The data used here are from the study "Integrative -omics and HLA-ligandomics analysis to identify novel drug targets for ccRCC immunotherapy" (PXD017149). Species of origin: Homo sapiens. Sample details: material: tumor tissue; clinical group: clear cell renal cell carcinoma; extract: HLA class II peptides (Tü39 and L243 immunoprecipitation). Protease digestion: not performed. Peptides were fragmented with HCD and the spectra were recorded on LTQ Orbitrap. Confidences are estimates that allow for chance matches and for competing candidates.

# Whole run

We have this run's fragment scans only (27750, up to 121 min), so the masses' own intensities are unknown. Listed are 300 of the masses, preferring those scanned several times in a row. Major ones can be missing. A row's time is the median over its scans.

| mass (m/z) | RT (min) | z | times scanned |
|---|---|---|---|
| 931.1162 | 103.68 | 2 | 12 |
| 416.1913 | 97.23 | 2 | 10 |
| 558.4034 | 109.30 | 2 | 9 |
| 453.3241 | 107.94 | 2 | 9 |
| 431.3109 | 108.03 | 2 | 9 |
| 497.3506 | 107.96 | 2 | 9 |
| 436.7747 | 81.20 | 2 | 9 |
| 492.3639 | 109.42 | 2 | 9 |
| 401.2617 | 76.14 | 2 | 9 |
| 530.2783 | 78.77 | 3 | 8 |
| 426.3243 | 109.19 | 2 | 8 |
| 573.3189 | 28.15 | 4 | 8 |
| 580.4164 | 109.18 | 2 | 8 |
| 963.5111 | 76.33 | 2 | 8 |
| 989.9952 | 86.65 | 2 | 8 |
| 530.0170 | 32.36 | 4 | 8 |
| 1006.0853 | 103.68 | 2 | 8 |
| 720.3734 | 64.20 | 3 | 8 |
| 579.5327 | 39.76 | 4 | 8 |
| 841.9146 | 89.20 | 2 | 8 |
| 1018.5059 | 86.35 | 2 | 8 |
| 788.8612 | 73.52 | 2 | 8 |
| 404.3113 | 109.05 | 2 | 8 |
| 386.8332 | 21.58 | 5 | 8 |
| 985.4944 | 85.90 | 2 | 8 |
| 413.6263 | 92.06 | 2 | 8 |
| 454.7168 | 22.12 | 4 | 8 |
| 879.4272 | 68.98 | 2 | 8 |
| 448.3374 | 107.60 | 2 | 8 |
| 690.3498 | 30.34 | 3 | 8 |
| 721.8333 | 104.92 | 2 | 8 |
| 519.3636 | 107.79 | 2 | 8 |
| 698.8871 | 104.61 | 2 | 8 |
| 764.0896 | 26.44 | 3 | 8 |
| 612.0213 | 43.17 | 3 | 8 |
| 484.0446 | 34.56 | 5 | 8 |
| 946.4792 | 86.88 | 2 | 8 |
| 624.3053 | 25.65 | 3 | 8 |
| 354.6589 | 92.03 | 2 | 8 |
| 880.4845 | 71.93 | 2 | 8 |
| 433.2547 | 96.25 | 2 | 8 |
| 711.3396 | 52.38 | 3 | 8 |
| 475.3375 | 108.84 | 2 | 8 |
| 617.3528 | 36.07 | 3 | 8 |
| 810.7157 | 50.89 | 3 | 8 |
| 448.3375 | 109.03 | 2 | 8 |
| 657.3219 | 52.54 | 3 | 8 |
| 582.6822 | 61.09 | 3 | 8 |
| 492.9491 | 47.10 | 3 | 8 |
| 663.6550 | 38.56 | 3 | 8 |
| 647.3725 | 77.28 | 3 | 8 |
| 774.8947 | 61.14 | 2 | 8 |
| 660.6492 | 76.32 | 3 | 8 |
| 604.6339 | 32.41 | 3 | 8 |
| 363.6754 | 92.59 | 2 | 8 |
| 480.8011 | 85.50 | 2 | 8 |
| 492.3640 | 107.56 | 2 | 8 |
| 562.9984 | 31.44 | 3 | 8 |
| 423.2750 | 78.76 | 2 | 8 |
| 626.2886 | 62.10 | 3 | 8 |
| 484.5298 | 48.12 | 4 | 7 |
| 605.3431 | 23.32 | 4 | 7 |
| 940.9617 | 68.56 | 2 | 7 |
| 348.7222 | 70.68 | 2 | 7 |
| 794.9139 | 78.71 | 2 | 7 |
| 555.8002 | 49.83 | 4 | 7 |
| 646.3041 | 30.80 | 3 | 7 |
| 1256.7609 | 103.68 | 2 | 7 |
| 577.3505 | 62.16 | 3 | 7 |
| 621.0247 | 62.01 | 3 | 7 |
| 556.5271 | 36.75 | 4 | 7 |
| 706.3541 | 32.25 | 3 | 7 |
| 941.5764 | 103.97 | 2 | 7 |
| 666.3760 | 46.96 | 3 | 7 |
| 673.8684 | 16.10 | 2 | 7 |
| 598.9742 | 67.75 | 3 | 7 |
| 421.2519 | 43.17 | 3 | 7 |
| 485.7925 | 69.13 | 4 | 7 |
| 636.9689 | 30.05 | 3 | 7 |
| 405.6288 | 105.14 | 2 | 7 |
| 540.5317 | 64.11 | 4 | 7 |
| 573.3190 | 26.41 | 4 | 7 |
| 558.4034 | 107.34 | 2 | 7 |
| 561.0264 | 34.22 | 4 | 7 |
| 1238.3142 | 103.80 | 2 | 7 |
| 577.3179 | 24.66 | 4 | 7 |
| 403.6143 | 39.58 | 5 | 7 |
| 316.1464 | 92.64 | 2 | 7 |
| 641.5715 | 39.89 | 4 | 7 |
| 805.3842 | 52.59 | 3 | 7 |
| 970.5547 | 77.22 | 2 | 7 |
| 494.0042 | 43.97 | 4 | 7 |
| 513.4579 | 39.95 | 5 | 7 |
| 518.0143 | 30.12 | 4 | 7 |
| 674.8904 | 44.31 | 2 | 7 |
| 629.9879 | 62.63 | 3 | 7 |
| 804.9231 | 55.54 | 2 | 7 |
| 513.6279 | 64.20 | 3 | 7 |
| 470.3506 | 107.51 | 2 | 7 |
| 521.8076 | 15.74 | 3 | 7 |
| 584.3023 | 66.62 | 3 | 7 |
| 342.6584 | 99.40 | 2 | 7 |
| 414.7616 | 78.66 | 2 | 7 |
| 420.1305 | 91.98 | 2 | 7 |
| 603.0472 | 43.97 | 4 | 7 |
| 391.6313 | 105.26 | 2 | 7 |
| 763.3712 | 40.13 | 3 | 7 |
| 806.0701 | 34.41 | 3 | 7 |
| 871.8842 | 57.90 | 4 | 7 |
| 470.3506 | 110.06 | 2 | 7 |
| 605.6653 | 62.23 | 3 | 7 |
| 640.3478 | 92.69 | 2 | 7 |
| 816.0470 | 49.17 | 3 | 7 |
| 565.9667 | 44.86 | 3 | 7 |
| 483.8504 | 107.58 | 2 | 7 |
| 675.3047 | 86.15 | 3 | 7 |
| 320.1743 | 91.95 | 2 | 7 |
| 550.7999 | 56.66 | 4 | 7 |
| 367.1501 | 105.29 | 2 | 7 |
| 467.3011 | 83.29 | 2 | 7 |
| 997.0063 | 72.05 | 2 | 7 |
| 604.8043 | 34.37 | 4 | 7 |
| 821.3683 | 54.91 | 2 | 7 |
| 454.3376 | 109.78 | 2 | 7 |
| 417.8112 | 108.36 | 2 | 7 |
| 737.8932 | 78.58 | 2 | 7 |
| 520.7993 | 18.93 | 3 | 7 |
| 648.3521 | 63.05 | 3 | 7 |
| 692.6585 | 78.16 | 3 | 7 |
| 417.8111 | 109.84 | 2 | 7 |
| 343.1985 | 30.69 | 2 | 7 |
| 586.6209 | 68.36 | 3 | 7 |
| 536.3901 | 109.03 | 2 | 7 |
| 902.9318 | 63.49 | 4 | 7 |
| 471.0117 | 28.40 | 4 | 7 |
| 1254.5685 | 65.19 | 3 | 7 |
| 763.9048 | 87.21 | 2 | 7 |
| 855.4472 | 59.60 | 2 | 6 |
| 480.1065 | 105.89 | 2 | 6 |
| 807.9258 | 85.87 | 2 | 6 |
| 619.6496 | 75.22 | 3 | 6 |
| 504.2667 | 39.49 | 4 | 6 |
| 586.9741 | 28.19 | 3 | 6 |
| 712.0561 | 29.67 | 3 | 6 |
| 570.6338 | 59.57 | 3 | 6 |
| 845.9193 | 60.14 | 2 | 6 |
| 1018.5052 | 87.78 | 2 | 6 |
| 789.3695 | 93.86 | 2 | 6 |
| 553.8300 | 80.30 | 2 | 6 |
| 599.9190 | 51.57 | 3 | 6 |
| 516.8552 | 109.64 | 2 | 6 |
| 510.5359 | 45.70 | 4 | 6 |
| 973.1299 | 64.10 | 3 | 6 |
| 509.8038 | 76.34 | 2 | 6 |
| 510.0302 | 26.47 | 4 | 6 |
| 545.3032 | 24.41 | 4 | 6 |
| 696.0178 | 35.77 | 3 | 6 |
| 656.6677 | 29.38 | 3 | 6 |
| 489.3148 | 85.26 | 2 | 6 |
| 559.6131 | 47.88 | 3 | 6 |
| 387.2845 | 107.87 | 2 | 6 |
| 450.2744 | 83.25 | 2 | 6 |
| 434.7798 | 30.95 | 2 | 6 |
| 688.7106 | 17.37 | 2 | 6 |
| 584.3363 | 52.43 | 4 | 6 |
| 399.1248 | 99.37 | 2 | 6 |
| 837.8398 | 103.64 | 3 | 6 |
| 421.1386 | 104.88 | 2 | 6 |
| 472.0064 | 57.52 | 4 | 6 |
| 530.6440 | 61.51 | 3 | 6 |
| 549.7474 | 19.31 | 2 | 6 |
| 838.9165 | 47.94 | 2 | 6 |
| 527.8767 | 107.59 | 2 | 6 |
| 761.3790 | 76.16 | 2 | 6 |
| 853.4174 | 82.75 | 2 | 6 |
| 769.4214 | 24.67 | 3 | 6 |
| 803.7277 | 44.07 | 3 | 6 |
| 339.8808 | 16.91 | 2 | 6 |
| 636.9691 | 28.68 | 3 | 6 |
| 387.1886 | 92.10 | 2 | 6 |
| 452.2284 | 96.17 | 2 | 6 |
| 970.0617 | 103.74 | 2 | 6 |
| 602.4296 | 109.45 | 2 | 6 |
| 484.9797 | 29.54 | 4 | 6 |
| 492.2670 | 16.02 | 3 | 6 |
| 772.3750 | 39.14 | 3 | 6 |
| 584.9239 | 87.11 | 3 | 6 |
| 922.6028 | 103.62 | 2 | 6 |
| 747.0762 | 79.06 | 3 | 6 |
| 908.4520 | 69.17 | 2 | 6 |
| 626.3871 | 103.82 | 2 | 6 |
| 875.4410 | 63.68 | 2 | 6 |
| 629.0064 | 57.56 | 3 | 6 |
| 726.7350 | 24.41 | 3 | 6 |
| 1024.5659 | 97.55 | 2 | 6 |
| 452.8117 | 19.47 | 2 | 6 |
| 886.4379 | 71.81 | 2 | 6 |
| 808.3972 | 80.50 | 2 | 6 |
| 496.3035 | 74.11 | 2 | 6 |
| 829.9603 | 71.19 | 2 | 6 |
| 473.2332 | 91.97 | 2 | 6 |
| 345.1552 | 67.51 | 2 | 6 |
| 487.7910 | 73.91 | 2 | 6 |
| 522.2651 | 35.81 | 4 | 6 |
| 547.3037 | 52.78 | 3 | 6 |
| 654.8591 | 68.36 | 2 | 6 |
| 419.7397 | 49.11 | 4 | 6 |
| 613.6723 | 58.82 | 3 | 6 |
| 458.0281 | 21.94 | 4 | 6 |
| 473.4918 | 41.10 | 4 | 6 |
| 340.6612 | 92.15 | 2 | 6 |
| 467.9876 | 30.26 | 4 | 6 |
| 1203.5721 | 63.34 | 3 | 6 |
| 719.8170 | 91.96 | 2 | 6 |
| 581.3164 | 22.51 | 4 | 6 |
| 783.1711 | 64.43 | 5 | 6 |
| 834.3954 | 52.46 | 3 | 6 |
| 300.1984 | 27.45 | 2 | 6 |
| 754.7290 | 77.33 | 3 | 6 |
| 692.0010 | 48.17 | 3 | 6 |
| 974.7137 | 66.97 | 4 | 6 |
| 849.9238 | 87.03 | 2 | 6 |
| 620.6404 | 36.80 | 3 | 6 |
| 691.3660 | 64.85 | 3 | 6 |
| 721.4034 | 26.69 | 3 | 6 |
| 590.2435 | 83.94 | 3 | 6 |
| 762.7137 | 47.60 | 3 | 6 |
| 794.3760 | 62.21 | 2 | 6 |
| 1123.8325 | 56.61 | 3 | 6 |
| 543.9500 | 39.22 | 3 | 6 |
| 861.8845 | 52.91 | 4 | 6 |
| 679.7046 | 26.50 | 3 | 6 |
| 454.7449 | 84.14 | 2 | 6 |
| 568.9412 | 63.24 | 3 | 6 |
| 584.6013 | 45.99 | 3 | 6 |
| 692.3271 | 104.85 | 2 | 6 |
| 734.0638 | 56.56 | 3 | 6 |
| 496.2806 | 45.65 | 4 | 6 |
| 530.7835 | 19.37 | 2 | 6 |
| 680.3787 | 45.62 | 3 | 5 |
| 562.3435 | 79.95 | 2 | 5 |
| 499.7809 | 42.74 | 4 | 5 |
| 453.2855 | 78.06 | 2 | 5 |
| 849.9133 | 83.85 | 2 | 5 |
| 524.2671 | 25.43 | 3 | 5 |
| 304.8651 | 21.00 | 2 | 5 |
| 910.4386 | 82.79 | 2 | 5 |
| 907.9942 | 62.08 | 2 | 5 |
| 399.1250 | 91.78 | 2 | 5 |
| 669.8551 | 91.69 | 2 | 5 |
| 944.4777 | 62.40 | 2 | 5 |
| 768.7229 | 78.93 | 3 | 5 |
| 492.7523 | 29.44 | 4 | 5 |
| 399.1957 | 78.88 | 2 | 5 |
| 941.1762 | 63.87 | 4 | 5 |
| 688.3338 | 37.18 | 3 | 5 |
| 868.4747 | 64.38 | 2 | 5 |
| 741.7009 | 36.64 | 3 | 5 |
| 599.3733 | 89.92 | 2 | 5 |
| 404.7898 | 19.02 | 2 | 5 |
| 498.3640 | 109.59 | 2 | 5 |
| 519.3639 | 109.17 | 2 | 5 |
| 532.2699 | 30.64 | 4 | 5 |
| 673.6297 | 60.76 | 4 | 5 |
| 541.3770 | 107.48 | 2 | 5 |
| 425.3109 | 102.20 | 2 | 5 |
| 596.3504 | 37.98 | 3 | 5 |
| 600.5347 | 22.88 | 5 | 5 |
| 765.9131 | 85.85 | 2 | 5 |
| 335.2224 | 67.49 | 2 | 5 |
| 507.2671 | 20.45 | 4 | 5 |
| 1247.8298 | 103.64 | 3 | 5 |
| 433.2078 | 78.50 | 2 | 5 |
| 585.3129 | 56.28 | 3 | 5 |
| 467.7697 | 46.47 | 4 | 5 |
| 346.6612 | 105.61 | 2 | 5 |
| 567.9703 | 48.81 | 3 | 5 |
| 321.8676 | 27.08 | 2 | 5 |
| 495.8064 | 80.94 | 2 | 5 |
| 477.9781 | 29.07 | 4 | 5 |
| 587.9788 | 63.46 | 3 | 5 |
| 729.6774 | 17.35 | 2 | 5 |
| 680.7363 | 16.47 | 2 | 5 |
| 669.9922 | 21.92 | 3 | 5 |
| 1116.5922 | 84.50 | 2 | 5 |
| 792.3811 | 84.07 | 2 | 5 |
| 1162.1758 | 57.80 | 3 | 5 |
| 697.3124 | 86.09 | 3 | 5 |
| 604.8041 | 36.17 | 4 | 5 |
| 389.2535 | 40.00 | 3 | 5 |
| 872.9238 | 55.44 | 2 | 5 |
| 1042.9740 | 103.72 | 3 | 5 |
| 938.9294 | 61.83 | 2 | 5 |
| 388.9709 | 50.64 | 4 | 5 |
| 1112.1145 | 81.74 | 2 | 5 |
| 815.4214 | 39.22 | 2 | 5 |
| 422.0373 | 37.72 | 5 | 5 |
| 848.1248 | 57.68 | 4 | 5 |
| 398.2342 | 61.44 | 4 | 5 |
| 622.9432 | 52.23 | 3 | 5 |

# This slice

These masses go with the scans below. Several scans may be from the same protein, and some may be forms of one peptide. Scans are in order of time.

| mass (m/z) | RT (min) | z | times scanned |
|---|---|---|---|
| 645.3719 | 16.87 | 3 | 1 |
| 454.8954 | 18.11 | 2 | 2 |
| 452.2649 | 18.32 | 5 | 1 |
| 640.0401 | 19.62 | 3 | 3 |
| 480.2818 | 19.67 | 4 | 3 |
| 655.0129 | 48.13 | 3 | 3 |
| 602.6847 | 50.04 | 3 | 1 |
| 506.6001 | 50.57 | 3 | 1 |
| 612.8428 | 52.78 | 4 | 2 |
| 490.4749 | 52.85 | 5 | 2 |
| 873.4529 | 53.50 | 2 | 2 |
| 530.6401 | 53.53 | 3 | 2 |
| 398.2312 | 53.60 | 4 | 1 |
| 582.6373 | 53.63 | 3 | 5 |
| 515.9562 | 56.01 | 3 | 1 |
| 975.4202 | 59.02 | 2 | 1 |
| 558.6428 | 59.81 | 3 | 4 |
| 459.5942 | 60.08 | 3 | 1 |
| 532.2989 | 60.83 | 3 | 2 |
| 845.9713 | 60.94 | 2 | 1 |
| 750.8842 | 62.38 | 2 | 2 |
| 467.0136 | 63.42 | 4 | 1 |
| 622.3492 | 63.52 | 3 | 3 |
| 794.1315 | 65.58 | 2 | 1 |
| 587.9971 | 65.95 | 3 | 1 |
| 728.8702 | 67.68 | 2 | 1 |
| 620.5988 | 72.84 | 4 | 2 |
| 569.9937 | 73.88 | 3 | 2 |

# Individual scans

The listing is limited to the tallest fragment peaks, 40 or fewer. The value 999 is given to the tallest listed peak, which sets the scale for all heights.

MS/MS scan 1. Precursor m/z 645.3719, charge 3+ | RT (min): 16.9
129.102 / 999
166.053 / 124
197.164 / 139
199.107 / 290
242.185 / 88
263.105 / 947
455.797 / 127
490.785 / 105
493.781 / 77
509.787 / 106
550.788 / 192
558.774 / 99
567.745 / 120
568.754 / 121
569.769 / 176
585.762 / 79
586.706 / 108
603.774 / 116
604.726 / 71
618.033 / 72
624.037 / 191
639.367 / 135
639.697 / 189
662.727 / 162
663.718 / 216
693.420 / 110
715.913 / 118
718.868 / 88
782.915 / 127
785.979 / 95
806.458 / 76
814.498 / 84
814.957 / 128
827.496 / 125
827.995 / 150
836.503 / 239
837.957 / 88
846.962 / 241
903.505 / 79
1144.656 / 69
Candidate peptides:
#1 KIKKYRLQQAQKGTPM[Oxidation] - 0.99
Protein: Intercellular adhesion molecule 1 (ICAM1, P05362)
Fragment ions: y1 (166.053), y2 (263.105), y12++ (718.868), y13++ (782.915), y14++ (846.962), y15++ (903.505), b2 (242.185), b11++ (693.420), b13++ (785.979), b14++ (836.503), y2-CH4SO (199.107), y14-CH4SO++ (814.957), y14-H2O++ (837.957), b14-H2O++ (827.496), b14-NH3++ (827.995), precursor-CH4SO+++ (624.037), precursor-H2O+++ (639.367), precursor-NH3+++ (639.697)

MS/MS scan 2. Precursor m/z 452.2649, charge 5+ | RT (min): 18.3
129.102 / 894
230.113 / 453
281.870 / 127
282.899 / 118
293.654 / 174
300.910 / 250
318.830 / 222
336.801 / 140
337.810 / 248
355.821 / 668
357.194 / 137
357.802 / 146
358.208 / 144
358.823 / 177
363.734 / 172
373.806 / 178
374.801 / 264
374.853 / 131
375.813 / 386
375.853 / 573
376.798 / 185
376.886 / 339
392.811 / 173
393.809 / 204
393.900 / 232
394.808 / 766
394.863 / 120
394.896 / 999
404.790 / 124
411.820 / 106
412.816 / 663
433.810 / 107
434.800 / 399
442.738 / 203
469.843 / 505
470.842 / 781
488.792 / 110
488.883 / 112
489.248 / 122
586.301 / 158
Candidate peptides:
#1 KIKKYRLQQAQKGTPMKPN - 0.60
Protein: Intercellular adhesion molecule 1 (ICAM1, P05362), if the peptide is right
Fragment ions: y2 (230.113), y3 (358.208), y4 (489.248), y5 (586.301), y5++ (293.654)

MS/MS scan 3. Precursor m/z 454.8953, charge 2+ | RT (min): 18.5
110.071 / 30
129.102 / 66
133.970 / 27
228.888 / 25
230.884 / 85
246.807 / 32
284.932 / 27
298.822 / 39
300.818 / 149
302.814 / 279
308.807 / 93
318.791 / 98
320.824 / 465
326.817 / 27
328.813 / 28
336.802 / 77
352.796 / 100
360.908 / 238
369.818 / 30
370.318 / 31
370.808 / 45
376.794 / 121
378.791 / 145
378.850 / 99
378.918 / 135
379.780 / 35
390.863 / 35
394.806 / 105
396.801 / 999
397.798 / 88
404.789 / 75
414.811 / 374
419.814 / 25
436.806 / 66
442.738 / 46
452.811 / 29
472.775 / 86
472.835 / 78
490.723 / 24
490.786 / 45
Candidate peptides: no reliable match

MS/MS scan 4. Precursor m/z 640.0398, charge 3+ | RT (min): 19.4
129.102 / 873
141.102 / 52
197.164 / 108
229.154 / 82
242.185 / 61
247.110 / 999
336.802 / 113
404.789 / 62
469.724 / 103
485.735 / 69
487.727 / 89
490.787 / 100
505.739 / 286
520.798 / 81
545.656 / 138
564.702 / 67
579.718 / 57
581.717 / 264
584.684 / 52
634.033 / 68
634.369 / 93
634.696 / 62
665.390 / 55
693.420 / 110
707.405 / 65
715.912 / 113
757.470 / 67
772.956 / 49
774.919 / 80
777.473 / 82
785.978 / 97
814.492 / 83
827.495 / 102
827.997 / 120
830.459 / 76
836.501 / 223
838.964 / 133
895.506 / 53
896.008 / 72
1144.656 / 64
Compared with scan 1, this peptide measures about 16.00 Da lighter. Shared peaks include scan 1's b2, b11++, b13++ and b14++. Moved by the same mass, divided by the ion's charge: scan 1's y2 to 247.110, y13++ to 774.919, y14++ to 838.964, y15++ to 895.506.
Candidate peptides:
#1 KIKKYRLQQAQKGTPM - 0.90
Protein: Intercellular adhesion molecule 1 (ICAM1, P05362)
Fragment ions: y2 (247.110), y13++ (774.919), y14++ (838.964), y15++ (895.506), b2 (242.185), b11++ (693.420), b12++ (757.470), b13++ (785.978), b14++ (836.501), y14-NH3++ (830.459), b14-H2O++ (827.495), precursor-H2O+++ (634.033), precursor-H2O+++ isotope (634.369), b14-H2O++ isotope (827.997), y15++ isotope (896.008)

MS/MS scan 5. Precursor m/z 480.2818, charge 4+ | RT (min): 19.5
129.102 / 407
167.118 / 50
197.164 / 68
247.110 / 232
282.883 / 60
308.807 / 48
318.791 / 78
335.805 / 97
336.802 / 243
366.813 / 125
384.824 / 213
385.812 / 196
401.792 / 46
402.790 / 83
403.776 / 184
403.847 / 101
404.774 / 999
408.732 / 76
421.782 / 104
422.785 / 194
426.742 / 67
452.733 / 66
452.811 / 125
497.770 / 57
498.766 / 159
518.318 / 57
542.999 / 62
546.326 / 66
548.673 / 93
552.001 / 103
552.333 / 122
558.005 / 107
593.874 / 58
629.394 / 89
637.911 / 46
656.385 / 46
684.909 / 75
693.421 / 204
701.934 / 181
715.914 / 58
Candidate peptides:
#1 KIKKYRLQQAQKGTPM - 0.90
Protein: Intercellular adhesion molecule 1 (ICAM1, P05362)
Fragment ions: y2 (247.110), b9++ (593.874), b10++ (629.394), b11++ (693.421), b14+++ (558.005), b11-NH3++ (684.909)

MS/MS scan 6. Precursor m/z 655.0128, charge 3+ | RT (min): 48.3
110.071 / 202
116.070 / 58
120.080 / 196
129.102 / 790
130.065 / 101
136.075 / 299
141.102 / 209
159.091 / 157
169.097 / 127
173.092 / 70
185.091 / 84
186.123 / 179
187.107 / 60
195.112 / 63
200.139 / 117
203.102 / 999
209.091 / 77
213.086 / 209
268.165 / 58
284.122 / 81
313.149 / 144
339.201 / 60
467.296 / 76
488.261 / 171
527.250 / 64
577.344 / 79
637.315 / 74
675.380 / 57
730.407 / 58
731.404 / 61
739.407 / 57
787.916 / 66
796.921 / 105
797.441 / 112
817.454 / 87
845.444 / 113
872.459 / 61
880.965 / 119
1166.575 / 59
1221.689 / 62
Candidate peptides:
#1 APDQDEIQRLPGLAKQPS - 0.90
Protein: Lysosomal protective protein (CTSA, P10619)
Fragment ions: y2 (203.102), b2 (169.097), b3 (284.122), b9++ (527.250), b10 (1166.575), b16++ (880.965), y2-H2O (185.091), y3-H2O (313.149), b16-NH3++ (872.459), a2 (141.102), LPG internal (268.165), PGLA internal (339.201), PGLAK internal (467.296)

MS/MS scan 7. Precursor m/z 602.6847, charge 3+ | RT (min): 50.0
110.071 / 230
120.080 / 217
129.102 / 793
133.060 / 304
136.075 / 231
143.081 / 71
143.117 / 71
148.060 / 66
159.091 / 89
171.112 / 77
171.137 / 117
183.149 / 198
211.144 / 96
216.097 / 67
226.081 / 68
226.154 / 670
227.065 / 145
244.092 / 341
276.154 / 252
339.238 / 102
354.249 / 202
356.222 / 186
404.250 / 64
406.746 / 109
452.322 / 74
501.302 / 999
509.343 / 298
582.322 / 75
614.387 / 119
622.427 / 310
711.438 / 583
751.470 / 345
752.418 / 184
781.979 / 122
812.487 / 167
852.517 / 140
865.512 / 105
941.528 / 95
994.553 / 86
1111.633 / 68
Candidate peptides:
#1 DQPKLLGIETPLPKKE - 0.99
Protein: Intercellular adhesion molecule 1 (ICAM1, P05362)
Fragment ions: y1 (148.060), y2 (276.154), y3 (404.250), y4 (501.302), y5 (614.387), y6 (711.438), y6++ (356.222), y7 (812.487), y7++ (406.746), y8 (941.528), y10 (1111.633), y14++ (781.979), b2 (244.092), b5 (582.322), b8 (865.512), b9 (994.553), b2-H2O (226.081), b2-NH3 (227.065), a2 (216.097), LG-CO internal (143.117), LG internal (171.112), PL-CO internal (183.149), PL internal (211.144), PK internal (226.154), PKL internal (339.238), PKK internal (354.249), PKLL internal (452.322), PKLLG internal (509.343), PKLLGI internal (622.427)

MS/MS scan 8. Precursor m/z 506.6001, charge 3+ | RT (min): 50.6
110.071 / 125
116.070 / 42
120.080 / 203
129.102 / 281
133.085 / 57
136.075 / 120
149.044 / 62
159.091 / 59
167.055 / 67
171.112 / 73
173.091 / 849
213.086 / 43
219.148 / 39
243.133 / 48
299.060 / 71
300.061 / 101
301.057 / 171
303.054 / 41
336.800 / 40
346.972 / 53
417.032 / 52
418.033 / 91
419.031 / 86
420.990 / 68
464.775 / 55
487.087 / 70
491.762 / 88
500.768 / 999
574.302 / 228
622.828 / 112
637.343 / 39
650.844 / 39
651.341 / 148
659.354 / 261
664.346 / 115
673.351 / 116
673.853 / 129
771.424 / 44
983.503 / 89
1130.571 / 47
Candidate peptides:
#1 QRIRSFPDFPTPG - 0.90
Protein: Adenine phosphoribosyltransferase (APRT, P07741)
Fragment ions: y2 (173.091), b8++ (500.768), b9++ (574.302), b10++ (622.828), b11++ (673.351), b6-NH3 (771.424), b8-NH3 (983.503), b8-H2O++ (491.762), b9-NH3 (1130.571), b11-H2O++ (664.346), PD internal (213.086), imm. F (120.080), b11++ isotope (673.853)

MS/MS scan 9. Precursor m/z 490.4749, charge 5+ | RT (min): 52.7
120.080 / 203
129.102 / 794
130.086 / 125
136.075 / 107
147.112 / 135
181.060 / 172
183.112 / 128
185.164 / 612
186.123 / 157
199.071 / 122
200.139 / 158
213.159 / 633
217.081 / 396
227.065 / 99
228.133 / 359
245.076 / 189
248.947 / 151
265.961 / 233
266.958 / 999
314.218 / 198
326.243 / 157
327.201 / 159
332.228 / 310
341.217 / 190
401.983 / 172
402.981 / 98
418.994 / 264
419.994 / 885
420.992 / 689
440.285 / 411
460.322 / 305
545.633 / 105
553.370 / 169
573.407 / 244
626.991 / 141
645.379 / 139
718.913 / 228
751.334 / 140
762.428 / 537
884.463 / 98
Candidate peptides:
#1 LVLNLQDESFTRGSDSLIKGKK - 0.99
Protein: Prohibitin-2 (PHB2, Q99623)
Fragment ions: y1 (147.112), y3 (332.228), y4 (460.322), y5 (573.407), y12++ (645.379), y13++ (718.913), y14++ (762.428), y16++ (884.463), b2 (213.159), b3 (326.243), b4 (440.285), b5 (553.370), y1-H2O (129.102), y1-NH3 (130.086), y3-H2O (314.218), a2 (185.164), VLN internal (327.201), LNL internal (341.217), imm. F (120.080)

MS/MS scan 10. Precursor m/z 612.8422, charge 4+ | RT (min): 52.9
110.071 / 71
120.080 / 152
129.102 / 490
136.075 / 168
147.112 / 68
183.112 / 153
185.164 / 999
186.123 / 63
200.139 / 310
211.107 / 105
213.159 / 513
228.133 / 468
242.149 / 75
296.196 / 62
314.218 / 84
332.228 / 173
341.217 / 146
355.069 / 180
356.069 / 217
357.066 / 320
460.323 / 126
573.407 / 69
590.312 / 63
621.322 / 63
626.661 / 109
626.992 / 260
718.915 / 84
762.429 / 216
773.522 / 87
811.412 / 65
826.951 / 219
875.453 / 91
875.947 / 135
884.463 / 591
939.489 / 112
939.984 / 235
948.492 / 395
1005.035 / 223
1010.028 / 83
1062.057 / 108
Same neutral mass as scan 9, at another charge and at about the same time. The peaks in common include scan 9's b2, y1, y3, y4, y5, y13++, y14++ and y16++.
Candidate peptides:
#1 LVLNLQDESFTRGSDSLIKGKK - 0.99
Protein: Prohibitin-2 (PHB2, Q99623)
Fragment ions: y1 (147.112), y3 (332.228), y4 (460.323), y5 (573.407), y7 (773.522), y13++ (718.915), y14++ (762.429), y15++ (826.951), y16++ (884.463), y17++ (948.492), y18++ (1005.035), y19++ (1062.057), b2 (213.159), y1-H2O (129.102), y3-H2O (314.218), y16-H2O++ (875.453), y16-NH3++ (875.947), y17-H2O++ (939.489), y17-NH3++ (939.984), a2 (185.164), KG internal (186.123), LN-CO internal (200.139), LN internal (228.133), LQ internal (242.149), LNL internal (341.217), imm. F (120.080)

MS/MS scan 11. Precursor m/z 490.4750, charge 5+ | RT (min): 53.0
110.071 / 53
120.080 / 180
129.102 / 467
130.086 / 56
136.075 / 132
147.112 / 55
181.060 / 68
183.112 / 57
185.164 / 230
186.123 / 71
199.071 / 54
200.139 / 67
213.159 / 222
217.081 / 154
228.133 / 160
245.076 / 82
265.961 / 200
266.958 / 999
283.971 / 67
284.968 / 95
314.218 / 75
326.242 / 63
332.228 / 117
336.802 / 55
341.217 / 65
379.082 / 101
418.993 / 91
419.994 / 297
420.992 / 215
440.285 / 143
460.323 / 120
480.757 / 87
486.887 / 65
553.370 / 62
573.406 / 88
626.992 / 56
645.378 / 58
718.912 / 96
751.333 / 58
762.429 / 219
Same precursor as scan 9 and at about the same time. Shared peaks include that scan's b5, y1, y3, y4, y5, y12++, y13++ and y14++.
Candidate peptides:
#1 LVLNLQDESFTRGSDSLIKGKK - 0.99
Protein: Prohibitin-2 (PHB2, Q99623)
Fragment ions: y1 (147.112), y3 (332.228), y4 (460.323), y5 (573.406), y12++ (645.378), y13++ (718.912), y14++ (762.429), b2 (213.159), b3 (326.242), b4 (440.285), b5 (553.370), y1-H2O (129.102), y1-NH3 (130.086), y3-H2O (314.218), a2 (185.164), LNL internal (341.217), imm. F (120.080)

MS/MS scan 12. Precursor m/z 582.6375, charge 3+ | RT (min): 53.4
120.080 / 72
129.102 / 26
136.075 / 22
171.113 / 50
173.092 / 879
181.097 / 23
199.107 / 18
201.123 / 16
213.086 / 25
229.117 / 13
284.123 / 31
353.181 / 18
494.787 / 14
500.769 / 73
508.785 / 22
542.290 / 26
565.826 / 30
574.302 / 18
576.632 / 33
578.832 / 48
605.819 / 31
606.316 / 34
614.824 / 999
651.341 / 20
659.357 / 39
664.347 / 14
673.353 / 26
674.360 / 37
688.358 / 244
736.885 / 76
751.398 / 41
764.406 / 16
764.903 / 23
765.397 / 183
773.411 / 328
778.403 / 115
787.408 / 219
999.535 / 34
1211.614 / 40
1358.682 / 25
Relative to scan 8, this peptide measures about 228.11 Da heavier. The peaks in common include that scan's y2. Moved by the same mass, divided by the ion's charge: that scan's b8++ to 614.824 (b10++ here), b9++ to 688.358 (b11++ here), b10++ to 736.885 (b12++ here), b11++ to 787.408 (b13++ here).
Candidate peptides:
#1 VEQRIRSFPDFPTPG - 0.90
Protein: Adenine phosphoribosyltransferase (APRT, P07741)
Fragment ions: y2 (173.092), b2 (229.117), b8++ (508.785), b10++ (614.824), b11++ (688.358), b12++ (736.885), b13++ (787.408), y4-H2O (353.181), b8-NH3 (999.535), b10-NH3 (1211.614), b10-H2O++ (605.819), b10-NH3++ (606.316), b11-NH3 (1358.682), b13-H2O++ (778.403), a2 (201.123), precursor-H2O+++ (576.632), PT-CO internal (171.113), PT-H2O internal (181.097), PT internal (199.107), PD internal (213.086), imm. F (120.080)

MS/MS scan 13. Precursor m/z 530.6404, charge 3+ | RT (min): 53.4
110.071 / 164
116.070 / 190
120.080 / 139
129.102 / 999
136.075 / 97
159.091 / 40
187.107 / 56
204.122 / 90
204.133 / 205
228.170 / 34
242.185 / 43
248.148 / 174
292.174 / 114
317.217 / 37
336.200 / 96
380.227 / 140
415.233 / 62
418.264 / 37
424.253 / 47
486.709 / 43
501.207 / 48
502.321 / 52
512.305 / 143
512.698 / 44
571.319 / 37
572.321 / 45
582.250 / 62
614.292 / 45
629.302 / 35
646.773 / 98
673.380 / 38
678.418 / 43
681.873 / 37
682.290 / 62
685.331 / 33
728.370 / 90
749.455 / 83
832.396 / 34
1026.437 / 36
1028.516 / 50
Candidate peptides:
#1 VKEFSHIAFLTIKG - 0.99
Protein: Lysosomal protective protein (CTSA, P10619)
Fragment ions: y2 (204.133), y3 (317.217), y4 (418.264), y6 (678.418), y7 (749.455), y12++ (681.873), b2 (228.170), b6 (728.370), y2-NH3 (187.107), EFSH internal (501.207), imm. H (110.071), imm. F (120.080)

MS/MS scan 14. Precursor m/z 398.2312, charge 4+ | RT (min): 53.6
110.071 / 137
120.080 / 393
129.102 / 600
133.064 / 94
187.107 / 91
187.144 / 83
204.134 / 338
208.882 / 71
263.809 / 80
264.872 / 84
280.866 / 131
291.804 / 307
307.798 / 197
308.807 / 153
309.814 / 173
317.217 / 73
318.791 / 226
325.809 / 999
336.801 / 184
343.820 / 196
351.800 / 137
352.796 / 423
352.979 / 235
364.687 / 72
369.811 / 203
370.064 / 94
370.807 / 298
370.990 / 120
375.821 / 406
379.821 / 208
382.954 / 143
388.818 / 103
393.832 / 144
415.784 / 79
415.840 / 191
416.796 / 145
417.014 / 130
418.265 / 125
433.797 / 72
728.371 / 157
Same neutral mass as scan 13, at another charge and at about the same time. Shared peaks include that scan's b6, y2, y3 and y4.
Candidate peptides:
#1 VKEFSHIAFLTIKG - 0.90
Protein: Lysosomal protective protein (CTSA, P10619)
Fragment ions: y2 (204.134), y3 (317.217), y4 (418.265), b6 (728.371), b6++ (364.687), y2-NH3 (187.107), imm. H (110.071), imm. F (120.080)

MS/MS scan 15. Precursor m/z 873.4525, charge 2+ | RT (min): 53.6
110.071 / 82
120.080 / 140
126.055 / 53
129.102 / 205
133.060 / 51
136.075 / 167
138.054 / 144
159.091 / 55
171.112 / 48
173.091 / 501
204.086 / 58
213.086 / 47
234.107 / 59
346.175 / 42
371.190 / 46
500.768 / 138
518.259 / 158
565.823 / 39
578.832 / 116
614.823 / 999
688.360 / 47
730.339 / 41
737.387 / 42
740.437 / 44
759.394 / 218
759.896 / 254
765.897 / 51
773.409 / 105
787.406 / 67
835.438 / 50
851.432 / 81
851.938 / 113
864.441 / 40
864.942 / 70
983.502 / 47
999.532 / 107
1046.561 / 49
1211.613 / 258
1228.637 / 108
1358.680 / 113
The same neutral mass as scan 12, in a different charge state and at about the same time. Recurring here: that scan's b10++, b11++, b13++ and y2.
Candidate peptides:
#1 VEQRIRSFPDFPTPG - 0.90
Protein: Adenine phosphoribosyltransferase (APRT, P07741)
Fragment ions: y2 (173.091), y4 (371.190), y5 (518.259), y7 (730.339), y13++ (759.394), b10 (1228.637), b10++ (614.823), b11++ (688.360), b13++ (787.406), b8-NH3 (999.532), b10-NH3 (1211.613), b11-NH3 (1358.680), precursor-H2O++ (864.441), precursor-NH3++ (864.942), PD internal (213.086), FPT internal (346.175), imm. F (120.080), y13++ isotope (759.896)

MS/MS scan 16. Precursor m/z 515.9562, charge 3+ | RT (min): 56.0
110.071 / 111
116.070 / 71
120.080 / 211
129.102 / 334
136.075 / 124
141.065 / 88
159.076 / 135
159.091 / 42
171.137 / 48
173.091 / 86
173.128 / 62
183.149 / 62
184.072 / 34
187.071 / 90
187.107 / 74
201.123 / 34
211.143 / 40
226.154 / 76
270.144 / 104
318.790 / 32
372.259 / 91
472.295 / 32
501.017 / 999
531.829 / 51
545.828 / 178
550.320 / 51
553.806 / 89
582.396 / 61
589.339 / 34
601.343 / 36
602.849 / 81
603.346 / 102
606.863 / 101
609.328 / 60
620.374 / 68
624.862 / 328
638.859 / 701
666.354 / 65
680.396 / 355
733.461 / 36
Candidate peptides:
#1 GEFLLRYARVAPPG - 0.99
Protein: N-acylglucosamine 2-epimerase (RENBP, P51606)
Fragment ions: y2 (173.091), y3 (270.144), y10++ (550.320), y11++ (606.863), y12++ (680.396), b2 (187.071), b9++ (553.806), b10++ (603.346), b11++ (638.859), a2 (159.076), imm. F (120.080), imm. Y (136.075)

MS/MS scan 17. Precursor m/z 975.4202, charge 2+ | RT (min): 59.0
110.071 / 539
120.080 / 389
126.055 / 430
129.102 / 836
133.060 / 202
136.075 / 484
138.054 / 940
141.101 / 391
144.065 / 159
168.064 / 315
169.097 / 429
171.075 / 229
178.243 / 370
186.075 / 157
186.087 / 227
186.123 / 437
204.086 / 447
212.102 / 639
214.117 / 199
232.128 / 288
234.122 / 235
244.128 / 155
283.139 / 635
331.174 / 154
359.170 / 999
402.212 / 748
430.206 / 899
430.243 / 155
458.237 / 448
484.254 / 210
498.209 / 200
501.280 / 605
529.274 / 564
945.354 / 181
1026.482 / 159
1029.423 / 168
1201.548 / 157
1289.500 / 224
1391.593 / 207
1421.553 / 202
Candidate peptides: not identified

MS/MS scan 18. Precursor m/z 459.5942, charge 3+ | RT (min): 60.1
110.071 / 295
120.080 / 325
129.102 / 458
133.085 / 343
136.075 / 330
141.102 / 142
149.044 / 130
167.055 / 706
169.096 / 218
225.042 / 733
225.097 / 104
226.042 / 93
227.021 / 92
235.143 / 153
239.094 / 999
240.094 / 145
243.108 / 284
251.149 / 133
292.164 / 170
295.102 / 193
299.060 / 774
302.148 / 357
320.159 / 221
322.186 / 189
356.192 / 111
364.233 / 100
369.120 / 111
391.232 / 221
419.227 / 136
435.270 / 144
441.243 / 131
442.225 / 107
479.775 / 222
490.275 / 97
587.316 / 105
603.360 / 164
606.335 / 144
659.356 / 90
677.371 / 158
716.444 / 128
Candidate peptides: unknown

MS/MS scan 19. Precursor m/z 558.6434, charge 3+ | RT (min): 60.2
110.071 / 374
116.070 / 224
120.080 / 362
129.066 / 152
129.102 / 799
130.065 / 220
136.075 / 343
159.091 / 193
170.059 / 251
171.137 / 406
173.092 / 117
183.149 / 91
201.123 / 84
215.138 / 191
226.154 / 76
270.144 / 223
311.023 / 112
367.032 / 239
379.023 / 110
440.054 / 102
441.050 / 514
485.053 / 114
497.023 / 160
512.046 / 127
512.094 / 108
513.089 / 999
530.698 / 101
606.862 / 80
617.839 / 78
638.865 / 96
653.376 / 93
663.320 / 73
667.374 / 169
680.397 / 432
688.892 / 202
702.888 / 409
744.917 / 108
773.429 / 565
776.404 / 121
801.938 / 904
Relative to scan 16, this peptide measures about 128.06 Da heavier. Shared peaks include scan 16's y2, y3, y11++ and y12++. Shifted by that mass, divided by the ion's charge: that scan's b9++ to 617.839 (b11++ here), b10++ to 667.374 (b12++ here), b11++ to 702.888 (b13++ here).
Candidate peptides:
#1 AGGEFLLRYARVAPPG - 0.99
Protein: N-acylglucosamine 2-epimerase (RENBP, P51606)
Fragment ions: y2 (173.092), y3 (270.144), y11++ (606.862), y12++ (680.397), y13++ (744.917), y14++ (773.429), y15++ (801.938), b2 (129.066), b11++ (617.839), b12++ (667.374), b13++ (702.888), imm. F (120.080), imm. Y (136.075)

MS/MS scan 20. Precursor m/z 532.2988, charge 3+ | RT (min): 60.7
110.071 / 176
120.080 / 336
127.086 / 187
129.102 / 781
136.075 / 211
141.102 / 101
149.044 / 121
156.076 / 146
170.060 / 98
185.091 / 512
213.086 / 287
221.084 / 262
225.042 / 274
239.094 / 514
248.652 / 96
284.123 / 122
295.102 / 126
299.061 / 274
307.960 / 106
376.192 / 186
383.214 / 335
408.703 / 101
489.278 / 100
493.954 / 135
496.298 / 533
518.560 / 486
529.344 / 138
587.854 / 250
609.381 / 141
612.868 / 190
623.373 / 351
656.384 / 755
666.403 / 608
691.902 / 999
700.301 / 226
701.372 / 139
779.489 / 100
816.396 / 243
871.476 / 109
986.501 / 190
Candidate peptides:
#1 DPASFRAAIGLLARH - 0.99
Protein: Adenine phosphoribosyltransferase (APRT, P07741)
Fragment ions: y1 (156.076), y3 (383.214), y4 (496.298), y4++ (248.652), y5 (609.381), y6 (666.403), y7 (779.489), y11++ (612.868), y12++ (656.384), y13++ (691.902), y14+++ (493.954), b2 (213.086), b3 (284.123), b8 (816.396), b8++ (408.703), b10 (986.501), a2 (185.091), imm. H (110.071), imm. F (120.080)

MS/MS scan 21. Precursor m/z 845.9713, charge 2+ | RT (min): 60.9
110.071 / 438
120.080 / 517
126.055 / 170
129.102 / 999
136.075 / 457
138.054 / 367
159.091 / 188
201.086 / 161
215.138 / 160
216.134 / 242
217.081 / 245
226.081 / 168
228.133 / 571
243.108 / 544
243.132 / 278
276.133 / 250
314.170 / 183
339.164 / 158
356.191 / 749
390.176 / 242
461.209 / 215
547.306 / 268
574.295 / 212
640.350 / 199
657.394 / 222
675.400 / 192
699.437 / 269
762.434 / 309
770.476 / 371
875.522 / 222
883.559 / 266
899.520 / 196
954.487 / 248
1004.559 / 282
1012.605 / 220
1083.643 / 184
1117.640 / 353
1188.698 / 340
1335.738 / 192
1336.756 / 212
Candidate peptides:
#1 INQFALELSKKLAES - 0.99
Protein: Serpin B10 (SERPINB10, P48595)
Fragment ions: y5 (547.306), y6 (675.400), y7 (762.434), y8 (875.522), y9 (1004.559), y10 (1117.640), y12 (1335.738), b2 (228.133), b3 (356.191), b5 (574.295), y2-H2O (217.081), y6-H2O (657.394), b3-NH3 (339.164), AE internal (201.086), LE-CO internal (215.138), SK internal (216.134), NQ internal (243.108), LE internal (243.132), QF internal (276.133), ALE internal (314.170), NQF internal (390.176), NQFA internal (461.209), imm. F (120.080)

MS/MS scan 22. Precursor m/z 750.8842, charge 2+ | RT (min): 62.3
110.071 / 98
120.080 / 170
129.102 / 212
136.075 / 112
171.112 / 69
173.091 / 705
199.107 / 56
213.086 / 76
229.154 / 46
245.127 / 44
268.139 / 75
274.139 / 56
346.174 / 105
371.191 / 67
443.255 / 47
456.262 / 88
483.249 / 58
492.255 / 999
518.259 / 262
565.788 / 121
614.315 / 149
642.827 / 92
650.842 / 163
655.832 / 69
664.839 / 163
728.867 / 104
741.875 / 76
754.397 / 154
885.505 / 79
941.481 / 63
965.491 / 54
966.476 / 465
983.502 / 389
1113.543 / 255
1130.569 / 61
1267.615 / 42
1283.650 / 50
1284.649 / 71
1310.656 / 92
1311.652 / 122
Against scan 8, this peptide measures about 17.02 Da lighter. Shared peaks include scan 8's y2. Shifted by that mass, divided by the ion's charge: that scan's b8++ to 492.255, b9++ to 565.788, b10++ to 614.315, b11++ to 664.839.
Candidate peptides:
#1 [Gln->pyro-Glu]-QRIRSFPDFPTPG - 0.90
Protein: Adenine phosphoribosyltransferase (APRT, P07741)
Fragment ions: y2 (173.091), y3 (274.139), y4 (371.191), y5 (518.259), b2 (268.139), b8 (983.502), b8++ (492.255), b9 (1130.569), b9++ (565.788), b10++ (614.315), b11++ (664.839), b6-NH3 (754.397), b8-H2O (965.491), b8-NH3 (966.476), b8-H2O++ (483.249), b9-NH3 (1113.543), b11-H2O (1310.656), b11-NH3 (1311.652), b11-H2O++ (655.832), precursor-H2O++ (741.875), PT-CO internal (171.112), PT internal (199.107), PD internal (213.086), FP internal (245.127), FPT internal (346.174), imm. F (120.080)

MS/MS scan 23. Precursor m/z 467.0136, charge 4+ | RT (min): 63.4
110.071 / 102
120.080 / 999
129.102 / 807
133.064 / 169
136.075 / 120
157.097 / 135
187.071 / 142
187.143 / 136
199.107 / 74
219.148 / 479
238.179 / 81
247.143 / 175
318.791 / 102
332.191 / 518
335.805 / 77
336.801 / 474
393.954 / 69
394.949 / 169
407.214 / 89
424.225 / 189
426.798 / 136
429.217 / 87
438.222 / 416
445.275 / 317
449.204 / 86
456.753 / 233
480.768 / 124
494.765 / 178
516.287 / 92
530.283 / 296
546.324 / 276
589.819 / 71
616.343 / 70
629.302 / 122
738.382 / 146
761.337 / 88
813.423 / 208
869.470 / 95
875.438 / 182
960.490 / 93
Candidate peptides:
#1 FVKEFSHIAFLTIKGAG - 0.99
Protein: Lysosomal protective protein (CTSA, P10619)
Fragment ions: y4 (332.191), y5 (445.275), y6 (546.324), b2 (247.143), b6 (738.382), b7 (875.438), b7++ (438.222), b8++ (494.765), b9++ (530.283), b7-H2O++ (429.217), a2 (219.148), imm. H (110.071), imm. F (120.080)

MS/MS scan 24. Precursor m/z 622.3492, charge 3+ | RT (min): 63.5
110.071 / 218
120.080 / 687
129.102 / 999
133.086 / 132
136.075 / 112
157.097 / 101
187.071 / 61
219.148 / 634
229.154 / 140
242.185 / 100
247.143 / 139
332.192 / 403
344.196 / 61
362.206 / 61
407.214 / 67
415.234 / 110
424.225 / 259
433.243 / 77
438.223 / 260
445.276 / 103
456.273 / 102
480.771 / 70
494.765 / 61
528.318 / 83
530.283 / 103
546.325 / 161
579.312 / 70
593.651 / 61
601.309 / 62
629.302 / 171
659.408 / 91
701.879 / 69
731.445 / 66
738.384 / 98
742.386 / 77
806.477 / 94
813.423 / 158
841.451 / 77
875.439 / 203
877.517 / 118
The same neutral mass as scan 23, at another charge and at about the same time. Shared peaks include scan 23's b6, b7, b7++, b8++, b9++, y4, y5 and y6.
Candidate peptides:
#1 FVKEFSHIAFLTIKGAG - 0.99
Protein: Lysosomal protective protein (CTSA, P10619)
Fragment ions: y4 (332.192), y5 (445.276), y6 (546.325), y7 (659.408), y8 (806.477), y9 (877.517), b2 (247.143), b6 (738.384), b7 (875.439), b7++ (438.223), b8++ (494.765), b9++ (530.283), y6-H2O (528.318), b12-H2O++ (701.879), a2 (219.148), IK internal (242.185), FLT-H2O internal (344.196), FLT internal (362.206), AFLT internal (433.243), imm. H (110.071), imm. F (120.080)

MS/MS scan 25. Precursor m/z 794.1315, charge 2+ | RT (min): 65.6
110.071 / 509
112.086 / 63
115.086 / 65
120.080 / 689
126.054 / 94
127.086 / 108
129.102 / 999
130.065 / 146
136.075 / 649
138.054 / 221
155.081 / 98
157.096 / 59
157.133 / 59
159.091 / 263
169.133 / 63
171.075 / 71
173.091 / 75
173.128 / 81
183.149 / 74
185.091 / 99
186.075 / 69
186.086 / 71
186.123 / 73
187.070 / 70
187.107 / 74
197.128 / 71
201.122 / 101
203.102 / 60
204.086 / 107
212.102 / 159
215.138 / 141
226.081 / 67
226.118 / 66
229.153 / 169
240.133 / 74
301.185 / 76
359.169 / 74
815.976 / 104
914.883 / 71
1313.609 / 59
Candidate peptides: unidentified

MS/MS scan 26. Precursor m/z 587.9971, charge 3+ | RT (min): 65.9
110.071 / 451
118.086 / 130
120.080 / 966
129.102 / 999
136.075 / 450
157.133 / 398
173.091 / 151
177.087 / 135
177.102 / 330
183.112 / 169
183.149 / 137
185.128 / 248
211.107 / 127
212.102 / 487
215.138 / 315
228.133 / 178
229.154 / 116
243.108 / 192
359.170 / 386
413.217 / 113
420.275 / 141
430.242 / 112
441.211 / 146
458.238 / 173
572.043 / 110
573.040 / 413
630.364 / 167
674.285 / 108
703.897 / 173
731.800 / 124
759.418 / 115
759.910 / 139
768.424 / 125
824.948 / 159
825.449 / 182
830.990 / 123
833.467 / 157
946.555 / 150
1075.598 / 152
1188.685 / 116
Against scan 21, the neutral mass is about 71.04 Da heavier. The peaks in common include that scan's b2. Moved by the same mass: scan 21's y7 to 833.467 (y8 here), y8 to 946.555 (y9 here), y9 to 1075.598 (y10 here), y10 to 1188.685 (y11 here).
Candidate peptides:
#1 INQFALELSKKLAESA - 0.99
Protein: Serpin B10 (SERPINB10, P48595)
Fragment ions: y2 (177.087), y8 (833.467), y9 (946.555), y10 (1075.598), y11 (1188.685), y12++ (630.364), y13++ (703.897), y15++ (824.948), b2 (228.133), y14-NH3++ (759.418), b2-NH3 (211.107), imm. F (120.080), y15++ isotope (825.449)

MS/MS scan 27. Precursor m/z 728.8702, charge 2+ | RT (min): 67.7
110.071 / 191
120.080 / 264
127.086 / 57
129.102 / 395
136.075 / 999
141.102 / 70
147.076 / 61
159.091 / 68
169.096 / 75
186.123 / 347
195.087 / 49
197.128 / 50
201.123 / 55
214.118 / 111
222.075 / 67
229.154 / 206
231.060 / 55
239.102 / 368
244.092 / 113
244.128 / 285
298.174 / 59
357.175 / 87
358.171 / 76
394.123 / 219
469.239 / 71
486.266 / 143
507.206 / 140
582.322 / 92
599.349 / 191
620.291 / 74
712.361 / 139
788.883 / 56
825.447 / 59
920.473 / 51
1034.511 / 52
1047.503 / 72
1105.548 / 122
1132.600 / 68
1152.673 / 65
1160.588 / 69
Candidate peptides:
#1 DDYLLKTANAIYG - 0.99
Protein: Serpin B10 (SERPINB10, P48595)
Fragment ions: y2 (239.102), b2 (231.060), b3 (394.123), b4 (507.206), b5 (620.291), b8 (920.473), b9 (1034.511), b10 (1105.548), TANA internal (358.171), imm. Y (136.075)

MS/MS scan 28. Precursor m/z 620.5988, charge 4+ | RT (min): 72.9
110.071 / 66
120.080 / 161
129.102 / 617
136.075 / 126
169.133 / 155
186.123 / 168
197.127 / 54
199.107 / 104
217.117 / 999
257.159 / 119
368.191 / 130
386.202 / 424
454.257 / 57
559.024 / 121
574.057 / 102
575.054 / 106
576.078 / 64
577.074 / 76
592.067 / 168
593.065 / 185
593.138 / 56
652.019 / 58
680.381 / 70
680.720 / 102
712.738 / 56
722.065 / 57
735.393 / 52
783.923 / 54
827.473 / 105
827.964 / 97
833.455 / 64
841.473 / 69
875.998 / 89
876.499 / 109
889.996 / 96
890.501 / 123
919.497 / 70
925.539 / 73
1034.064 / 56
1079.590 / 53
Candidate peptides: not identified

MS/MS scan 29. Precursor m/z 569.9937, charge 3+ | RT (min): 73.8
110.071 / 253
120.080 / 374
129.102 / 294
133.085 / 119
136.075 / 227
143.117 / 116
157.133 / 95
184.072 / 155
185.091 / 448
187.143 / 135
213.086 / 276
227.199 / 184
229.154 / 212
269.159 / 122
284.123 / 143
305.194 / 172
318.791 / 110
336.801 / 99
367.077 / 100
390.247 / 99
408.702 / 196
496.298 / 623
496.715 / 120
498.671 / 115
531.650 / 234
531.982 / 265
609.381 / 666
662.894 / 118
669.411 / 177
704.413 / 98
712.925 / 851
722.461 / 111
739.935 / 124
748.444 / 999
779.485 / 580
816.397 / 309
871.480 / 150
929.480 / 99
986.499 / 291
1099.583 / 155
Relative to scan 20, this peptide measures about 113.08 Da heavier. The peaks in common include scan 20's b2, b3, b8, b8++ and b10. Shifted by that mass, divided by the ion's charge: that scan's y1 to 269.159 (y2 here), y3 to 496.298 (y4 here), y4 to 609.381 (y5 here), y4++ to 305.194 (y5++ here), y5 to 722.461 (y6 here).
Candidate peptides:
#1 DPASFRAAIGLLARHL - 0.99
Protein: Adenine phosphoribosyltransferase (APRT, P07741)
Fragment ions: y2 (269.159), y4 (496.298), y5 (609.381), y5++ (305.194), y6 (722.461), y7 (779.485), y7++ (390.247), y12++ (669.411), y13++ (712.925), y14++ (748.444), y15+++ (531.650), b2 (213.086), b3 (284.123), b8 (816.397), b8++ (408.702), b9 (929.480), b10 (986.499), b11 (1099.583), y13-NH3++ (704.413), y14-NH3++ (739.935), a2 (185.091), imm. H (110.071), imm. F (120.080), y15+++ isotope (531.982)

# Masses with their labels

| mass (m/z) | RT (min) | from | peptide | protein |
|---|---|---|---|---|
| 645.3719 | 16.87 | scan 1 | KIKKYRLQQAQKGTPM[Oxidation] | ICAM1 |
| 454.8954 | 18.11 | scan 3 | not assigned | - |
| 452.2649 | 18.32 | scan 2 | KIKKYRLQQAQKGTPMKPN (uncertain) | ICAM1, if the peptide is right |
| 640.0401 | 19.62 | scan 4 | KIKKYRLQQAQKGTPM | ICAM1 |
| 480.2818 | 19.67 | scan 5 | KIKKYRLQQAQKGTPM | ICAM1 |
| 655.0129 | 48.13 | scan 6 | APDQDEIQRLPGLAKQPS | CTSA |
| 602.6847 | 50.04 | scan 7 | DQPKLLGIETPLPKKE | ICAM1 |
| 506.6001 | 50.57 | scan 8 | QRIRSFPDFPTPG | APRT |
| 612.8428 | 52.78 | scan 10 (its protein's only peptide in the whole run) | LVLNLQDESFTRGSDSLIKGKK | PHB2 (rests on one peptide) |
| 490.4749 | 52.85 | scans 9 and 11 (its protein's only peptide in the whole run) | LVLNLQDESFTRGSDSLIKGKK | PHB2 (rests on one peptide) |
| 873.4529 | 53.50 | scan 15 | VEQRIRSFPDFPTPG | APRT |
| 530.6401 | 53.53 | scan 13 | VKEFSHIAFLTIKG | CTSA |
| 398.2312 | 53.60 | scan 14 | VKEFSHIAFLTIKG | CTSA |
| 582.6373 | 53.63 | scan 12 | VEQRIRSFPDFPTPG | APRT |
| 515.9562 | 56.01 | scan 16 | GEFLLRYARVAPPG | RENBP |
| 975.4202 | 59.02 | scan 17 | not assigned | - |
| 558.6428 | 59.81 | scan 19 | AGGEFLLRYARVAPPG | RENBP |
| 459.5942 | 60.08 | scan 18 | not assigned | - |
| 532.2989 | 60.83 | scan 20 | DPASFRAAIGLLARH | APRT |
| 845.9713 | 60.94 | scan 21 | INQFALELSKKLAES | SERPINB10 |
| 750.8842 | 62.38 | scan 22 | [Gln->pyro-Glu]-QRIRSFPDFPTPG | APRT |
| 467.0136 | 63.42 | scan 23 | FVKEFSHIAFLTIKGAG | CTSA |
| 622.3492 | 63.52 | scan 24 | FVKEFSHIAFLTIKGAG | CTSA |
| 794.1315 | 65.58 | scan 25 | not assigned | - |
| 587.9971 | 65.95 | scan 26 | INQFALELSKKLAESA | SERPINB10 |
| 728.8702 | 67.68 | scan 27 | DDYLLKTANAIYG | SERPINB10 |
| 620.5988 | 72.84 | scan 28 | not assigned | - |
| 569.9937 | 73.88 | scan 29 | DPASFRAAIGLLARHL | APRT |

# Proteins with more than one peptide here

- Scans 1, 4, 5 and 7: 2 peptides of Intercellular adhesion molecule 1 (ICAM1, P05362). These scans cover residues 53-68 and 508-523 of its 532 residues. Scan 2 may belong here too.
- Scans 6, 13, 14, 23 and 24: 3 peptides of Lysosomal protective protein (CTSA, P10619). These scans cover residues 29-46 and 440-456 of its 480 residues.
- Scans 8, 12, 15, 20, 22 and 29: 4 peptides of Adenine phosphoribosyltransferase (APRT, P07741). These scans cover residues 9-23 and 35-50 of its 180 residues.
- Scans 16 and 19: 2 peptides of N-acylglucosamine 2-epimerase (RENBP, P51606). These scans cover residues 96-111 of its 427 residues.
- Scans 21, 26 and 27: 3 peptides of Serpin B10 (SERPINB10, P48595). These scans cover residues 8-23 and 104-116 of its 397 residues.